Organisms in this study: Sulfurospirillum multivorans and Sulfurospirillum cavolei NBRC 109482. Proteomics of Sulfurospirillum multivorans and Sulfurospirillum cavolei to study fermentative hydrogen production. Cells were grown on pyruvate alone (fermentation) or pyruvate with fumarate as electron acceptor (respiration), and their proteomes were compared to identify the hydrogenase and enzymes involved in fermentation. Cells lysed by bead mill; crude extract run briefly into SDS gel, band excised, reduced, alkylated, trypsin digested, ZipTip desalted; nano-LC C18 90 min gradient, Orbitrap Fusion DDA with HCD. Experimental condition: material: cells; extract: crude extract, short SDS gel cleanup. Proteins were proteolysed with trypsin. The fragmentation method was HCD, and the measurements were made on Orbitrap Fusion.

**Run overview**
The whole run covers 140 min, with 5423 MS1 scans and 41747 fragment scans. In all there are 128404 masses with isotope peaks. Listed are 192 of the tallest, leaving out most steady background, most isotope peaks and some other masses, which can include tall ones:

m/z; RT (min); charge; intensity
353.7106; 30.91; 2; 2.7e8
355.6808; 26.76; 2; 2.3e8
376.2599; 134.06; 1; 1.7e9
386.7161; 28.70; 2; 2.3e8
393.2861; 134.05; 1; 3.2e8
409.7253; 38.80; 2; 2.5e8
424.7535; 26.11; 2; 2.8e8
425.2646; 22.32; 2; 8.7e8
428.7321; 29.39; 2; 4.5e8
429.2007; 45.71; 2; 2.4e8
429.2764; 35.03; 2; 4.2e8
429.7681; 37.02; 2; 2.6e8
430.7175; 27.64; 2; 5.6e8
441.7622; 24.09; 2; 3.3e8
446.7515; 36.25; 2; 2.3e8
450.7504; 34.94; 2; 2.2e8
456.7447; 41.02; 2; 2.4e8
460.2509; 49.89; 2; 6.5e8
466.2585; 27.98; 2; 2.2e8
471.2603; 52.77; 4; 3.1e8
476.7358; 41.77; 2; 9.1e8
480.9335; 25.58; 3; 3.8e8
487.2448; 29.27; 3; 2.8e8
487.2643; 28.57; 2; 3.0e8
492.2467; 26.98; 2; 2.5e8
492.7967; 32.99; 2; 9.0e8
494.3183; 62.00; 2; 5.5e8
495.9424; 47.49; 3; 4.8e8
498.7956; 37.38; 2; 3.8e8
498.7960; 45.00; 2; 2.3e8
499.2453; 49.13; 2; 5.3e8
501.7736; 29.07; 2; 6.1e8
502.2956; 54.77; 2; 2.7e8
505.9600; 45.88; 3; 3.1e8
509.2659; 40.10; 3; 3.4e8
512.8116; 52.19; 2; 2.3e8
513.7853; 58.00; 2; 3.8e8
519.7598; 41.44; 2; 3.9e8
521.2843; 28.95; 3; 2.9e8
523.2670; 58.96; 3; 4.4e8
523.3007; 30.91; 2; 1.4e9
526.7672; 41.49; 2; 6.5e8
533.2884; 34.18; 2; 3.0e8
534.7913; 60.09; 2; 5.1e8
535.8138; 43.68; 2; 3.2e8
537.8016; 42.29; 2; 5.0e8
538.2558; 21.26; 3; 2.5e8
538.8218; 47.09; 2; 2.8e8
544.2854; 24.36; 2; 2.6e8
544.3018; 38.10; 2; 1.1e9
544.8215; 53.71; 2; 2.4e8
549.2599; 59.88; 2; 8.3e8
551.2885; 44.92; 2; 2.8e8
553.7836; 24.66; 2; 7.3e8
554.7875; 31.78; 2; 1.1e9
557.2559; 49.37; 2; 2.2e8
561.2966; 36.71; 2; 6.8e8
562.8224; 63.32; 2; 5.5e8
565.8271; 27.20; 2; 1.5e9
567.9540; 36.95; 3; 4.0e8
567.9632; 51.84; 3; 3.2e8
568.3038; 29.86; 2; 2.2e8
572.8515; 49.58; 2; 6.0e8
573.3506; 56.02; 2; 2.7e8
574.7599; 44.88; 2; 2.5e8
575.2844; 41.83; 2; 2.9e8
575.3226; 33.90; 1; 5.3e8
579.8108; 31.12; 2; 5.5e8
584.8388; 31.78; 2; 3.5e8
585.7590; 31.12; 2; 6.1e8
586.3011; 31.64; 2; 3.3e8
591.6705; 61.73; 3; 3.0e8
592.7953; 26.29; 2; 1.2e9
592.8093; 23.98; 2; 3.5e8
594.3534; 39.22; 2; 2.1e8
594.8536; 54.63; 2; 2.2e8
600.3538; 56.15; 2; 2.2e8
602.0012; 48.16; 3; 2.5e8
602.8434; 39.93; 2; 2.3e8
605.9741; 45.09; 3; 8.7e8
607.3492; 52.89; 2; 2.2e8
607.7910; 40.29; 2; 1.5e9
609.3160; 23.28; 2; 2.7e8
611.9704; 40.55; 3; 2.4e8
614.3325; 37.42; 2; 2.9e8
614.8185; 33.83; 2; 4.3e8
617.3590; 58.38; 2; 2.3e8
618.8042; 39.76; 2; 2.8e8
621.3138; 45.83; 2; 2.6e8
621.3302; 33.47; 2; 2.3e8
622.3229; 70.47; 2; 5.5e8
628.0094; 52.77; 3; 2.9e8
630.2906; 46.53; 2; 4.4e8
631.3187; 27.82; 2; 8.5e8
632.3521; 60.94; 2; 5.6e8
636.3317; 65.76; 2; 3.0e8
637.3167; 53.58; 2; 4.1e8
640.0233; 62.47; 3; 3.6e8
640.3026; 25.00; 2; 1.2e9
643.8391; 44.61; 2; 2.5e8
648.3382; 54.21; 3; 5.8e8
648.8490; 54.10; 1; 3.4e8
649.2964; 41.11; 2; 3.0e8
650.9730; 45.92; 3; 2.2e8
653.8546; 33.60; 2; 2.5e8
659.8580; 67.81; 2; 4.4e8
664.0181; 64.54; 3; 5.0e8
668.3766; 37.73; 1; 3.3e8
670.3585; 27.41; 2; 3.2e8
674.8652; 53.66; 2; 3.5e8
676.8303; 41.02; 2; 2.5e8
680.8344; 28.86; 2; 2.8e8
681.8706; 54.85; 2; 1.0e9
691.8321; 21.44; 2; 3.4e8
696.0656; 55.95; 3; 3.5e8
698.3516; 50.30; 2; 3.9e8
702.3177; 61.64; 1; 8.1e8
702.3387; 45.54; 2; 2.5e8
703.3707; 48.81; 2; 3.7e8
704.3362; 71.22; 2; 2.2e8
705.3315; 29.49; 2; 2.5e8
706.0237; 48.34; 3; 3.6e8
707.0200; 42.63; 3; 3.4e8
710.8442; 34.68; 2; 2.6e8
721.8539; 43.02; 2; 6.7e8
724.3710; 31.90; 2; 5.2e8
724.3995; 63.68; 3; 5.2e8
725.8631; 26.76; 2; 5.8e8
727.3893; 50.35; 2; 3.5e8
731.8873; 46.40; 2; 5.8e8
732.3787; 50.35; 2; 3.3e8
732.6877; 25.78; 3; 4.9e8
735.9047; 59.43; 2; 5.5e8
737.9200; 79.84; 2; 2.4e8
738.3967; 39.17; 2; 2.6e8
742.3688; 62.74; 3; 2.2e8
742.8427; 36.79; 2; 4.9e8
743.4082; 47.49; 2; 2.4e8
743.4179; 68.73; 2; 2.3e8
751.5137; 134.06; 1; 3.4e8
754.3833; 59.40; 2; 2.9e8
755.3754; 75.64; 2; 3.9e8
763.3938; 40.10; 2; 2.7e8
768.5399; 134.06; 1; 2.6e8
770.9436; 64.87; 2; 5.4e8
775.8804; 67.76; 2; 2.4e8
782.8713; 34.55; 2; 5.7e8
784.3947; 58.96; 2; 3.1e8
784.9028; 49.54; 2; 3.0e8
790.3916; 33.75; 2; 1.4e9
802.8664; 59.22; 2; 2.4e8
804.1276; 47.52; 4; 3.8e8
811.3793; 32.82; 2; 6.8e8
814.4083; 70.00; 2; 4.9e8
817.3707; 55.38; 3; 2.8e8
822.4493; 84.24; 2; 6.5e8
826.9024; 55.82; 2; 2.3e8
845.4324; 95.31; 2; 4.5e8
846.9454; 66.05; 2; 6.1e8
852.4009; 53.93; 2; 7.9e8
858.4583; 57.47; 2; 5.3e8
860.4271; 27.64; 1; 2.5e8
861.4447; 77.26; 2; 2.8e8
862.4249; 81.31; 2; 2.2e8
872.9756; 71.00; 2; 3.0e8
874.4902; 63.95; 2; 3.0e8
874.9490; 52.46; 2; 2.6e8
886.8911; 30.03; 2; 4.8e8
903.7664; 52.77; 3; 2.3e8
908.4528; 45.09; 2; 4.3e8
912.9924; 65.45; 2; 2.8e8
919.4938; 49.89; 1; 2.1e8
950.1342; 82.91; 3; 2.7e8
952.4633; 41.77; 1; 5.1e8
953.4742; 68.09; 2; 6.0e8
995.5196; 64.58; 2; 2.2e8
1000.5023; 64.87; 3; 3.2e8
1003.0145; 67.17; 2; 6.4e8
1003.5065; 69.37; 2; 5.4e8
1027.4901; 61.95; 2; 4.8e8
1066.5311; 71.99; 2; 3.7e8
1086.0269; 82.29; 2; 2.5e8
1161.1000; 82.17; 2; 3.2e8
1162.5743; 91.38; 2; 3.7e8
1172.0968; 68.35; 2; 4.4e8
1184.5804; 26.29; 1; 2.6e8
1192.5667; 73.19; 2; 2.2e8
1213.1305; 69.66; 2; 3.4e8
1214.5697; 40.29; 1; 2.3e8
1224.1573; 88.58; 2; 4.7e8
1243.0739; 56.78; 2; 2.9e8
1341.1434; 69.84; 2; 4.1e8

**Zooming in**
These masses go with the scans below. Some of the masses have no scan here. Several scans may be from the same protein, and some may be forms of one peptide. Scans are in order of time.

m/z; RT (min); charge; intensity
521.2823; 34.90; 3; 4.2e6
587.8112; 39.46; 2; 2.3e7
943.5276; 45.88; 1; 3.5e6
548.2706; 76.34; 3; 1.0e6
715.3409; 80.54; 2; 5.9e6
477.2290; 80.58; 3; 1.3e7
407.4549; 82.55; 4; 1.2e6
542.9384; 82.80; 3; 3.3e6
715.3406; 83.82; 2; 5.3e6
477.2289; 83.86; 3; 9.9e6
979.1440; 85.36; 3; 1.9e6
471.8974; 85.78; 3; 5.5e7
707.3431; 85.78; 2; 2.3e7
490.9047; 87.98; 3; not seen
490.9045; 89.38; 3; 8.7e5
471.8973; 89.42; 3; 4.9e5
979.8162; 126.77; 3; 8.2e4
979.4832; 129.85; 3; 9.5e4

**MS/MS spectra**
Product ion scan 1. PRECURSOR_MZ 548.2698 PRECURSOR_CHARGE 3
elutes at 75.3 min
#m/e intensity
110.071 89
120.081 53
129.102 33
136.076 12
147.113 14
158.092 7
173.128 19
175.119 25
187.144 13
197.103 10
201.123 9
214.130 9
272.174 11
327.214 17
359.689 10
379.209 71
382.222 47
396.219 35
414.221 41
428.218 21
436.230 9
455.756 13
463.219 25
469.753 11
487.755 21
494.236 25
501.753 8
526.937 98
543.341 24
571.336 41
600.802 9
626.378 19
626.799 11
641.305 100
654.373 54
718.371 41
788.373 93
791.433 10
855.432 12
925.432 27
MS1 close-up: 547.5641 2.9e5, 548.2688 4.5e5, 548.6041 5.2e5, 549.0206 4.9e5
First choice: GRIPFM(ox)HFFDGFR (confidence 0.99)
Annotated peaks:
110.071,Imm-H
120.081,Imm-F
158.092,y1-NH3+
175.119,y1+
197.103,b2-NH3+
214.130,b2+
327.214,b3+
359.689,b6++
379.209,y3+
428.218,b7++
463.219,y7++
494.236,y4+
501.753,b8++
526.937,prec-CH4SO+++
543.341,a5+
571.336,b5+
641.305,y5+
654.373,b6-CH4SO+
718.371,b6+
788.373,y6+
791.433,b7-CH4SO+
855.432,b7+
925.432,y7+

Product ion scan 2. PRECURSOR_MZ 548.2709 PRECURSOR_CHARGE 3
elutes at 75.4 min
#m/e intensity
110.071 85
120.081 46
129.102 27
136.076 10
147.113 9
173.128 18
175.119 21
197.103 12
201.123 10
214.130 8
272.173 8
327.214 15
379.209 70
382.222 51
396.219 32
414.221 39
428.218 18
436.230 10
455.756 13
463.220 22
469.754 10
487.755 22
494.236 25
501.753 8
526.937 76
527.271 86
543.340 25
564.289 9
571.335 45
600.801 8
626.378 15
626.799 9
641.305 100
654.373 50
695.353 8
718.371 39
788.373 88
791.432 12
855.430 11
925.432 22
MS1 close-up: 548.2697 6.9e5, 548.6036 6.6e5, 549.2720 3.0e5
Same precursor as scan 1 and at about the same time. Recurring here: scan 1's b8++, y1+, y3+, y4+, y5+, y6+, y7+ and y7++.
First choice: GRIPFM(ox)HFFDGFR (confidence 0.99)
Annotated peaks:
110.071,Imm-H
120.081,Imm-F
175.119,y1+
197.103,b2-NH3+
214.130,b2+
327.214,b3+
379.209,y3+
428.218,b7++
463.220,y7++
494.236,y4+
501.753,b8++
526.937,prec-CH4SO+++
527.271,prec-CH4SO+++ 13C
543.340,a5+
571.335,b5+
641.305,y5+
654.373,b6-CH4SO+
718.371,b6+
788.373,y6+
791.432,b7-CH4SO+
855.430,b7+
925.432,y7+

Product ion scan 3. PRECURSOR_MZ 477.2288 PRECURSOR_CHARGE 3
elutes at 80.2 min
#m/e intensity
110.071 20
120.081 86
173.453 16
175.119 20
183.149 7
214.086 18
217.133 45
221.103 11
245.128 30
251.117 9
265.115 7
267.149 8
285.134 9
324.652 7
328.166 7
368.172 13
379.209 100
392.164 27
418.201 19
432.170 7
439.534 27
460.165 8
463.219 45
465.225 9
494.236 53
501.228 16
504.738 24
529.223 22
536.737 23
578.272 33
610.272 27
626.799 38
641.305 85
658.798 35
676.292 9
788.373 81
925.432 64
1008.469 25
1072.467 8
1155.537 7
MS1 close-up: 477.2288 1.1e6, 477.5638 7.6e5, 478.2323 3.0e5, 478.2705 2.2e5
Relative to scan 1, this peptide measures about 213.12 Da lighter. Shared peaks include scan 1's y1+, y3+, y4+, y5+, y6+, y7+ and y7++.
First choice: IPFM(ox)HFFDGFR (confidence 0.99)
Annotated peaks:
110.071,Imm-H
120.081,Imm-F
175.119,y1+
183.149,a2+
217.133,PF-CO internal
245.128,PF internal
285.134,HF internal
379.209,y3+
392.164,PFM(ox) internal
432.170,FM(ox)H internal
439.534,y10+++
463.219,y7++
494.236,y4+
504.738,y8-CH4SO++
529.223,PFM(ox)H internal
536.737,y8++
578.272,y9-CH4SO++
610.272,y9++
626.799,y10-CH4SO++
641.305,y5+
658.798,y10++
676.292,PFM(ox)HF internal
788.373,y6+
925.432,y7+
1008.469,y8-CH4SO+
1072.467,y8+
1155.537,y9-CH4SO+

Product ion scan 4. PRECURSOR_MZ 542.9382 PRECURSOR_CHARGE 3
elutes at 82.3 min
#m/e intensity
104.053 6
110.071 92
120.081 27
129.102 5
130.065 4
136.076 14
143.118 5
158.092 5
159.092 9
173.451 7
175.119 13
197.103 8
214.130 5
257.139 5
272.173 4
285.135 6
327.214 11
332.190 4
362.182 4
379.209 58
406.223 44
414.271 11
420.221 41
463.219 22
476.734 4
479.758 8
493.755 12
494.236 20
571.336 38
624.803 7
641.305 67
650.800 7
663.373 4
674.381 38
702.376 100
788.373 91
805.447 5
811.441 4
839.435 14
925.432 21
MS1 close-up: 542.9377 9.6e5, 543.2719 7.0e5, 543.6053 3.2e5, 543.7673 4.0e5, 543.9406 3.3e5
Compared with scan 1, the neutral mass is about 15.99 Da lighter. Shared peaks include that scan's b5+, y1+, y3+, y4+, y5+, y6+, y7+ and y7++. Moved by the same mass, divided by the ion's charge: that scan's b6+ to 702.376, b7+ to 839.435, b7++ to 420.221, b8++ to 493.755.
First choice: GRIPFMHFFDGFR (confidence 0.99)
Annotated peaks:
104.053,Imm-M
110.071,Imm-H
120.081,Imm-F
158.092,y1-NH3+
175.119,y1+
197.103,b2-NH3+
214.130,b2+
257.139,HF-CO internal
285.135,HF internal
327.214,b3+
362.182,y3-NH3+
379.209,y3+
420.221,b7++
463.219,y7++
493.755,b8++
494.236,y4+
571.336,b5+
624.803,b10++
641.305,y5+
650.800,y10++
674.381,a6+
702.376,b6+
788.373,y6+
811.441,a7+
839.435,b7+
925.432,y7+

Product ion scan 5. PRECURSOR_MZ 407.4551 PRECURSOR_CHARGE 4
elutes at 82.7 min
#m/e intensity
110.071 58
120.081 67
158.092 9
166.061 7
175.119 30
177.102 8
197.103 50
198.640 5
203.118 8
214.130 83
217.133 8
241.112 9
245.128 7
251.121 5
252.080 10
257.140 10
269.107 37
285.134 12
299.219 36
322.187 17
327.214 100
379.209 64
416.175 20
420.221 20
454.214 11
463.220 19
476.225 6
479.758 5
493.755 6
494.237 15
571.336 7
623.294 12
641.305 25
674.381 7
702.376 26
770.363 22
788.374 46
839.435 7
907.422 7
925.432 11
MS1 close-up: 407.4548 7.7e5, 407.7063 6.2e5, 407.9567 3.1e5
Same neutral mass as scan 4, at another charge and at about the same time. Shared peaks include that scan's b8++, y1+, y3+, y4+, y5+, y6+, y7+ and y7++.
First choice: GRIPFMHFFDGFR (confidence 0.99)
Annotated peaks:
110.071,Imm-H
120.081,Imm-F
158.092,y1-NH3+
175.119,y1+
197.103,b2-NH3+
214.130,b2+
217.133,PF-CO internal
241.112,MH-CO internal
245.128,PF internal
257.140,HF-CO internal
269.107,MH internal
285.134,HF internal
299.219,a3+
322.187,y2+
327.214,b3+
379.209,y3+
416.175,FMH internal
420.221,b7++
454.214,y7-H2O++
463.220,y7++
476.225,y4-H2O+
493.755,b8++
494.237,y4+
571.336,b5+
623.294,y5-H2O+
641.305,y5+
674.381,a6+
702.376,b6+
770.363,y6-H2O+
788.374,y6+
839.435,b7+
907.422,y7-H2O+
925.432,y7+

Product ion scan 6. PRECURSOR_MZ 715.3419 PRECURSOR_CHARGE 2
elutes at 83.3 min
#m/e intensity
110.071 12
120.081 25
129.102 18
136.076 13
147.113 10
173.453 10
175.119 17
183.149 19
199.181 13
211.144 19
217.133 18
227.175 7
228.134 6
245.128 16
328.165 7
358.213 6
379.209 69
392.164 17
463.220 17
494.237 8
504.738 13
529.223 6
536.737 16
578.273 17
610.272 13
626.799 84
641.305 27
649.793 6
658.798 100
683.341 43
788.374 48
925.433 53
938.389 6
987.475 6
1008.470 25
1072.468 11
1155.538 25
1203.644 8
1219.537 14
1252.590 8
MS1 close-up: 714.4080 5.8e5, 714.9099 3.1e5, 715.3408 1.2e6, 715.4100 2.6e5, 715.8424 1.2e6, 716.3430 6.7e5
The same neutral mass as scan 3, at another charge, but 3 min later. Recurring here: that scan's y5+, y6+, y7+, y7++, y8+, y8++, y9++ and y10++.
First choice: IPFM(ox)HFFDGFR (confidence 0.99)
Annotated peaks:
110.071,Imm-H
120.081,Imm-F
175.119,y1+
183.149,a2+
211.144,b2+
217.133,PF-CO internal
245.128,PF internal
358.213,b3+
379.209,y3+
392.164,PFM(ox) internal
463.220,y7++
494.237,y4+
504.738,y8-CH4SO++
529.223,PFM(ox)H internal
536.737,y8++
578.273,y9-CH4SO++
610.272,y9++
626.799,y10-CH4SO++
641.305,y5+
649.793,y10-H2O++
658.798,y10++
683.341,prec-CH4SO++
788.374,y6+
925.433,y7+
987.475,b8-CH4SO+
1008.470,y8-CH4SO+
1072.468,y8+
1155.538,y9-CH4SO+
1219.537,y9+
1252.590,y10-CH4SO+

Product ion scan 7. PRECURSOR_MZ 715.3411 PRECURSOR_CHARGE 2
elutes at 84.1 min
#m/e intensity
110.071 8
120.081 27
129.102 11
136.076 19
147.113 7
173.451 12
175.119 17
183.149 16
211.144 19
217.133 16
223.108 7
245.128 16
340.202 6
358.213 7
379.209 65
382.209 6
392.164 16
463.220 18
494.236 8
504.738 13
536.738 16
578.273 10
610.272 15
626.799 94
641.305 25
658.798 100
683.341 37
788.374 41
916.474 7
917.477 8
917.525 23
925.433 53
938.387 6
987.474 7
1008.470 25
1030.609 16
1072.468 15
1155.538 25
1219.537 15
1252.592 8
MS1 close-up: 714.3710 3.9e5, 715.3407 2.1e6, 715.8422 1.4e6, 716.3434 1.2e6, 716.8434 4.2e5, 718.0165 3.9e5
The same precursor as scan 6. Shared peaks include scan 6's y6+, y7+, y7++, y8+, y8++, y9+, y9++ and y10++.
First choice: IPFM(ox)HFFDGFR (confidence 0.99)
Annotated peaks:
110.071,Imm-H
120.081,Imm-F
175.119,y1+
183.149,a2+
211.144,b2+
217.133,PF-CO internal
245.128,PF internal
340.202,b3-H2O+
358.213,b3+
379.209,y3+
392.164,PFM(ox) internal
463.220,y7++
494.236,y4+
504.738,y8-CH4SO++
536.738,y8++
578.273,y9-CH4SO++
610.272,y9++
626.799,y10-CH4SO++
641.305,y5+
658.798,y10++
683.341,prec-CH4SO++
788.374,y6+
925.433,y7+
987.474,b8-CH4SO+
1008.470,y8-CH4SO+
1072.468,y8+
1155.538,y9-CH4SO+
1219.537,y9+
1252.592,y10-CH4SO+

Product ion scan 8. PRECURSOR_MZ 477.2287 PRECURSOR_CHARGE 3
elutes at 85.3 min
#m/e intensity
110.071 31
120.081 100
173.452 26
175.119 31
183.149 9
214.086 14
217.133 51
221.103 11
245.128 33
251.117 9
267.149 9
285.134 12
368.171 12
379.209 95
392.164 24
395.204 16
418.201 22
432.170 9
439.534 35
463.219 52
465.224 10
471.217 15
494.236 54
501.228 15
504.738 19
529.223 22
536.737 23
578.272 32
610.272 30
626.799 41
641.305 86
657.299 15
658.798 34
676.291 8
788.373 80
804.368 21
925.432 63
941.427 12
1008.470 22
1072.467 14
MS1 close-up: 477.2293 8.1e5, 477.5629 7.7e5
Same precursor as scan 3, but 5 min later. Shared peaks include scan 3's y6+, y7+, y7++, y8+, y8++, y9++, y10++ and y10+++.
First choice: IPFM(ox)HFFDGFR (confidence 0.99)
Annotated peaks:
110.071,Imm-H
120.081,Imm-F
175.119,y1+
183.149,a2+
217.133,PF-CO internal
245.128,PF internal
285.134,HF internal
379.209,y3+
392.164,PFM(ox) internal
432.170,FM(ox)H internal
439.534,y10+++
463.219,y7++
494.236,y4+
504.738,y8-CH4SO++
529.223,PFM(ox)H internal
536.737,y8++
578.272,y9-CH4SO++
610.272,y9++
626.799,y10-CH4SO++
641.305,y5+
658.798,y10++
676.291,PFM(ox)HF internal
788.373,y6+
925.432,y7+
1008.470,y8-CH4SO+
1072.467,y8+

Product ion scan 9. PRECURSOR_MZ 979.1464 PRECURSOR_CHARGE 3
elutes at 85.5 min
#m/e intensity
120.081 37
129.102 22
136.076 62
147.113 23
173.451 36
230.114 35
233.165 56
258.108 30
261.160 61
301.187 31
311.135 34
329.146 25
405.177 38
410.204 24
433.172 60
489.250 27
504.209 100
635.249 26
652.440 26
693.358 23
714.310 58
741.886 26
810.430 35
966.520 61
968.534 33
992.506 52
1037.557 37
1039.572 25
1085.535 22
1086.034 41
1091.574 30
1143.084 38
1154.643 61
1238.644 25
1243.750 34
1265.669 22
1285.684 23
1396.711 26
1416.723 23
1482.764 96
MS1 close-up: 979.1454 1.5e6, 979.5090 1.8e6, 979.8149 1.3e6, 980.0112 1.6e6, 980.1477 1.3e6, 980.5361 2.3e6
First choice: QTGYAMLSSGSVQQVMDLAGVAHLC(cam)AIK (confidence 0.50); else (pyro)-QTGYAMLSSGSVQEVM(ox)DLAGVAHLC(cam)AIK (confidence 0.05)
Annotated peaks (top candidate):
129.102,y1-H2O+
136.076,Imm-Y
147.113,y1+
230.114,b2+
433.172,b4-NH3+
504.209,b5-NH3+
635.249,b6-NH3+
968.534,y9+
1039.572,y10+

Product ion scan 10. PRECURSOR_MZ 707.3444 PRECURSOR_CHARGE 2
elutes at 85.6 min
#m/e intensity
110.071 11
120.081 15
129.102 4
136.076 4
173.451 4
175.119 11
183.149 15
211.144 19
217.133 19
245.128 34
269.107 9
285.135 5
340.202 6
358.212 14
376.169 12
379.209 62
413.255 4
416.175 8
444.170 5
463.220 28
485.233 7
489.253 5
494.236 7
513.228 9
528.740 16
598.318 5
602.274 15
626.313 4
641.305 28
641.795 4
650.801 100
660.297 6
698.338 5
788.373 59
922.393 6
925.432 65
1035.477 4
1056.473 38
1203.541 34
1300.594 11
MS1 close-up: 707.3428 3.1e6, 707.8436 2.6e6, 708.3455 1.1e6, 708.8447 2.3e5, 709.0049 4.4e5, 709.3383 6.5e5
Against scan 8, the neutral mass is about 15.99 Da lighter. The peaks in common include that scan's y1+, y3+, y4+, y5+, y6+, y7+ and y7++. Shifted by that mass, divided by the ion's charge: that scan's y8+ to 1056.473, y8++ to 528.740, y9++ to 602.274, y10++ to 650.801.
First choice: IPFMHFFDGFR (confidence 0.99)
Annotated peaks:
110.071,Imm-H
120.081,Imm-F
175.119,y1+
183.149,a2+
211.144,b2+
217.133,PF-CO internal
245.128,PF internal
269.107,MH internal
285.135,HF internal
340.202,b3-H2O+
358.212,b3+
376.169,PFM internal
379.209,y3+
416.175,FMH internal
463.220,y7++
489.253,b4+
494.236,y4+
513.228,PFMH internal
528.740,y8++
598.318,a5+
602.274,y9++
626.313,b5+
641.305,y5+
641.795,y10-H2O++
650.801,y10++
660.297,PFMHF internal
698.338,prec-H2O++
788.373,y6+
925.432,y7+
1035.477,b8+
1056.473,y8+
1203.541,y9+
1300.594,y10+

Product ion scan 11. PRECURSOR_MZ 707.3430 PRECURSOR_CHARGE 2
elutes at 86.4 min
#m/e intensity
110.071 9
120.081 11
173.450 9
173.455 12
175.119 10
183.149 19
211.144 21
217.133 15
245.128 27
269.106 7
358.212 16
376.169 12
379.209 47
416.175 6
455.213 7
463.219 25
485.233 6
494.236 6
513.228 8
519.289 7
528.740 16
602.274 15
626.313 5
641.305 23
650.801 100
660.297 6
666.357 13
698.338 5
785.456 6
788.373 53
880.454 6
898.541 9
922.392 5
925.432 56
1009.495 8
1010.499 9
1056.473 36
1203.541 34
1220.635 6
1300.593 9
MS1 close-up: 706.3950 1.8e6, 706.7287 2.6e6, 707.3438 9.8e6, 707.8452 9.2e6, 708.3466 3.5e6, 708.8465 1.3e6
Same precursor as scan 10. Shared peaks include that scan's y7+, y7++, y8+, y8++, y9+, y9++, y10+ and y10++.
First choice: IPFMHFFDGFR (confidence 0.99)
Annotated peaks:
110.071,Imm-H
120.081,Imm-F
175.119,y1+
183.149,a2+
211.144,b2+
217.133,PF-CO internal
245.128,PF internal
269.106,MH internal
358.212,b3+
376.169,PFM internal
379.209,y3+
416.175,FMH internal
463.219,y7++
494.236,y4+
513.228,PFMH internal
528.740,y8++
602.274,y9++
626.313,b5+
641.305,y5+
650.801,y10++
660.297,PFMHF internal
698.338,prec-H2O++
788.373,y6+
925.432,y7+
1056.473,y8+
1203.541,y9+
1300.593,y10+

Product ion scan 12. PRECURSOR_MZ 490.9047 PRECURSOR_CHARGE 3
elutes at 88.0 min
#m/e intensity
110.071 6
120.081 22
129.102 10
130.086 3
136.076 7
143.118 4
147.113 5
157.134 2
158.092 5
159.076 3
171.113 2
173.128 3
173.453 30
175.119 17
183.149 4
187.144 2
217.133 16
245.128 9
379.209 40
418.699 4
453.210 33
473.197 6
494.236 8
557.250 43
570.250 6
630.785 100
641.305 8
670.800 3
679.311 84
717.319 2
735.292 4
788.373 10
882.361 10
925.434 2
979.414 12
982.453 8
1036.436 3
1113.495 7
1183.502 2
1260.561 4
Compared with scan 10, the neutral mass is about 57.02 Da heavier. The peaks in common include scan 10's y1+, y3+, y4+, y5+ and y6+. Shifted by that mass, divided by the ion's charge: that scan's y7+ to 982.453, y8+ to 1113.495, y8++ to 557.250, y9+ to 1260.561, y9++ to 630.785.
First choice: IPFMH(cam)FFDGFR (confidence 0.75)
Annotated peaks:
110.071,Imm-H
120.081,Imm-F
158.092,y1-NH3+
175.119,y1+
183.149,a2+
217.133,PF-CO internal
245.128,PF internal
379.209,y3+
453.210,y10+++
473.197,FMH(cam) internal
494.236,y4+
557.250,y8++
570.250,PFMH(cam) internal
630.785,y9++
641.305,y5+
670.800,y10-NH3++
679.311,y10++
717.319,PFMH(cam)F internal
788.373,y6+
982.453,y7+
1113.495,y8+
1260.561,y9+

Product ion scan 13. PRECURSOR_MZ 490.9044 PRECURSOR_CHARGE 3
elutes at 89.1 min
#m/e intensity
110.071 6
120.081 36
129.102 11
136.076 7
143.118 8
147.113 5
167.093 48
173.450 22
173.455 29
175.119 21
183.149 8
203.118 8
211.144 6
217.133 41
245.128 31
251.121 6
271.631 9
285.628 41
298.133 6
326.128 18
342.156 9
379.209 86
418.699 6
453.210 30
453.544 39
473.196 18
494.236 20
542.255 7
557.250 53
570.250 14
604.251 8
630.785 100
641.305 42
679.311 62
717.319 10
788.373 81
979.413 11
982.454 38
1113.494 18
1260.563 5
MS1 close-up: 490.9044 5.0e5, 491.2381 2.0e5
Against scan 10, the neutral mass is about 57.02 Da heavier. Recurring here: that scan's b2+, y1+, y3+, y4+, y5+ and y6+. Shifted by that mass, divided by the ion's charge: that scan's y7+ to 982.454, y8+ to 1113.494, y8++ to 557.250, y9+ to 1260.563, y9++ to 630.785.
First choice: IPFMH(cam)FFDGFR (confidence 0.90)
Annotated peaks:
110.071,Imm-H
120.081,Imm-F
175.119,y1+
183.149,a2+
211.144,b2+
217.133,PF-CO internal
245.128,PF internal
298.133,MH(cam)-CO internal
326.128,MH(cam) internal
342.156,H(cam)F internal
379.209,y3+
453.210,y10+++
453.544,y10+++ 13C
473.196,FMH(cam) internal
494.236,y4+
557.250,y8++
570.250,PFMH(cam) internal
604.251,H(cam)FFD internal
630.785,y9++
641.305,y5+
679.311,y10++
717.319,PFMH(cam)F internal
788.373,y6+
982.454,y7+
1113.494,y8+
1260.563,y9+

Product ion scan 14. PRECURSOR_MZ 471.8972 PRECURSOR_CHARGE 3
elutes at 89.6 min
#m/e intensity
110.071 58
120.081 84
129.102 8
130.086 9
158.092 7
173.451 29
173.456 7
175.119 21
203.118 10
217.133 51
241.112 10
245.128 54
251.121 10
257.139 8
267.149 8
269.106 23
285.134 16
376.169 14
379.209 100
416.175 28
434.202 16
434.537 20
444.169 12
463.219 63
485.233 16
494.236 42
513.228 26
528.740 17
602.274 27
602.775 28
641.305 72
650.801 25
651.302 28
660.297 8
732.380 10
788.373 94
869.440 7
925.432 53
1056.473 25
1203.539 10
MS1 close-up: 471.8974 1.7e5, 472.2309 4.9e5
Same neutral mass as scan 11, in a different charge state, but 3 min later. The peaks in common include that scan's y6+, y7+, y7++, y8+, y8++, y9+, y9++ and y10++.
First choice: IPFMHFFDGFR (confidence 0.99)
Annotated peaks:
110.071,Imm-H
120.081,Imm-F
158.092,y1-NH3+
175.119,y1+
217.133,PF-CO internal
241.112,MH-CO internal
245.128,PF internal
257.139,HF-CO internal
269.106,MH internal
285.134,HF internal
376.169,PFM internal
379.209,y3+
416.175,FMH internal
434.202,y10+++
434.537,y10+++ 13C
463.219,y7++
494.236,y4+
513.228,PFMH internal
528.740,y8++
602.274,y9++
602.775,y9++ 13C
641.305,y5+
650.801,y10++
651.302,y10++ 13C
660.297,PFMHF internal
788.373,y6+
925.432,y7+
1056.473,y8+
1203.539,y9+

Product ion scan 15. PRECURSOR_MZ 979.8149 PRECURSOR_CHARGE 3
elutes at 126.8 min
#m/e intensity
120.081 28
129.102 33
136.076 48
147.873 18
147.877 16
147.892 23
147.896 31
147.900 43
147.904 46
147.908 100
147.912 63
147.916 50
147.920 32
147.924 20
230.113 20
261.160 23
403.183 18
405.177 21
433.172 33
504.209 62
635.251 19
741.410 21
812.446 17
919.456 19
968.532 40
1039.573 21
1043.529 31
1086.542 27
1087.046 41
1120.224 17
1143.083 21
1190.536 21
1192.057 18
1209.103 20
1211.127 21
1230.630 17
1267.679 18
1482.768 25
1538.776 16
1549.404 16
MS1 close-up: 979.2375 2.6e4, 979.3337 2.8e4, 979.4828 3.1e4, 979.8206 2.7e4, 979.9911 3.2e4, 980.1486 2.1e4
First choice: QTGYAMLSSGSVQEVMDLAGVAHLC(cam)AIK picked at isotope +1 (confidence 0.70); else QTGYAMLSSGSVQ(deam)EVMDLAGVAHLC(cam)AIK (confidence 0.15)
Annotated peaks (top candidate):
129.102,y1-H2O+
136.076,Imm-Y
230.113,b2+
433.172,b4-NH3+
504.209,b5-NH3+
635.251,b6-NH3+
741.410,y6+
812.446,y7+
968.532,y9+
1039.573,y10+
1086.542,y21++
1087.046,y21++ 13C
1143.083,y22++
1267.679,y12+

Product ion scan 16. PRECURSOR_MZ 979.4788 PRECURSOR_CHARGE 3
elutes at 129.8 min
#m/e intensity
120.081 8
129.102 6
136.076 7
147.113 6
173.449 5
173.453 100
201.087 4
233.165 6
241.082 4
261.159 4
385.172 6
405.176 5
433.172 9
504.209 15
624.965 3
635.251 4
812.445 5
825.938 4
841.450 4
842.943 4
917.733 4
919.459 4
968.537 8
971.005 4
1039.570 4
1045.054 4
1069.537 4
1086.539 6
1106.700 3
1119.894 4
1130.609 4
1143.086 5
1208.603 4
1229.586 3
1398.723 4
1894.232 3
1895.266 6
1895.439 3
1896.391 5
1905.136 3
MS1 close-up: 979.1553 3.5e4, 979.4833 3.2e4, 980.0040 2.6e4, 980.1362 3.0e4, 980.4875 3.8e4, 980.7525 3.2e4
First choice: QTGYAMLSSGSVQEVMDLAGVAHLC(cam)AIK (confidence 0.90)
Annotated peaks:
129.102,y1-H2O+
136.076,Imm-Y
147.113,y1+
433.172,b4-NH3+
504.209,b5-NH3+
635.251,b6-NH3+
812.445,y7+
968.537,y9+
971.005,y18++
1039.570,y10+
1086.539,y21++
1143.086,y22++
1208.603,y23++
1398.723,y13+

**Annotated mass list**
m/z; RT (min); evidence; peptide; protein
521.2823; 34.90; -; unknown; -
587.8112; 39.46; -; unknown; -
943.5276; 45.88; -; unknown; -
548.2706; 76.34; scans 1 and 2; GRIPFM(ox)HFFDGFR; por
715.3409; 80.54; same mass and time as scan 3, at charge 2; IPFM(ox)HFFDGFR; por
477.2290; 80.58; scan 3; IPFM(ox)HFFDGFR; por
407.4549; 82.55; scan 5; GRIPFMHFFDGFR; por
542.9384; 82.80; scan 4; GRIPFMHFFDGFR; por
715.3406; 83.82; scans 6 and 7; IPFM(ox)HFFDGFR; por
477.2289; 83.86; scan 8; IPFM(ox)HFFDGFR; por
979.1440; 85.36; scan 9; QTGYAMLSSGSVQQVMDLAGVAHLC(cam)AIK (uncertain); a variant or close relative of por, if the peptide is right
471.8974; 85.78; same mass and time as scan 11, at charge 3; IPFMHFFDGFR; por
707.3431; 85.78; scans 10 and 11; IPFMHFFDGFR; por
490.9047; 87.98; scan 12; IPFMH(cam)FFDGFR (uncertain); por, if the peptide is right
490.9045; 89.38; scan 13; IPFMH(cam)FFDGFR; por
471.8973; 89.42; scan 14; IPFMHFFDGFR; por
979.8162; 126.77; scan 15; QTGYAMLSSGSVQEVMDLAGVAHLC(cam)AIK picked at isotope +1 (uncertain); por
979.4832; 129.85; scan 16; QTGYAMLSSGSVQEVMDLAGVAHLC(cam)AIK; por

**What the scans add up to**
- Scans 1, 2, 3, 4, 5, 6, 7, 8, 10, 11, 13, 14, 15 and 16: 3 peptides of Pyruvate-ferredoxin/flavodoxin oxidoreductase (por, A0AA86AQI5). These scans cover residues 135-175 of its 1187 residues. Scans 9 and 12 may belong here too.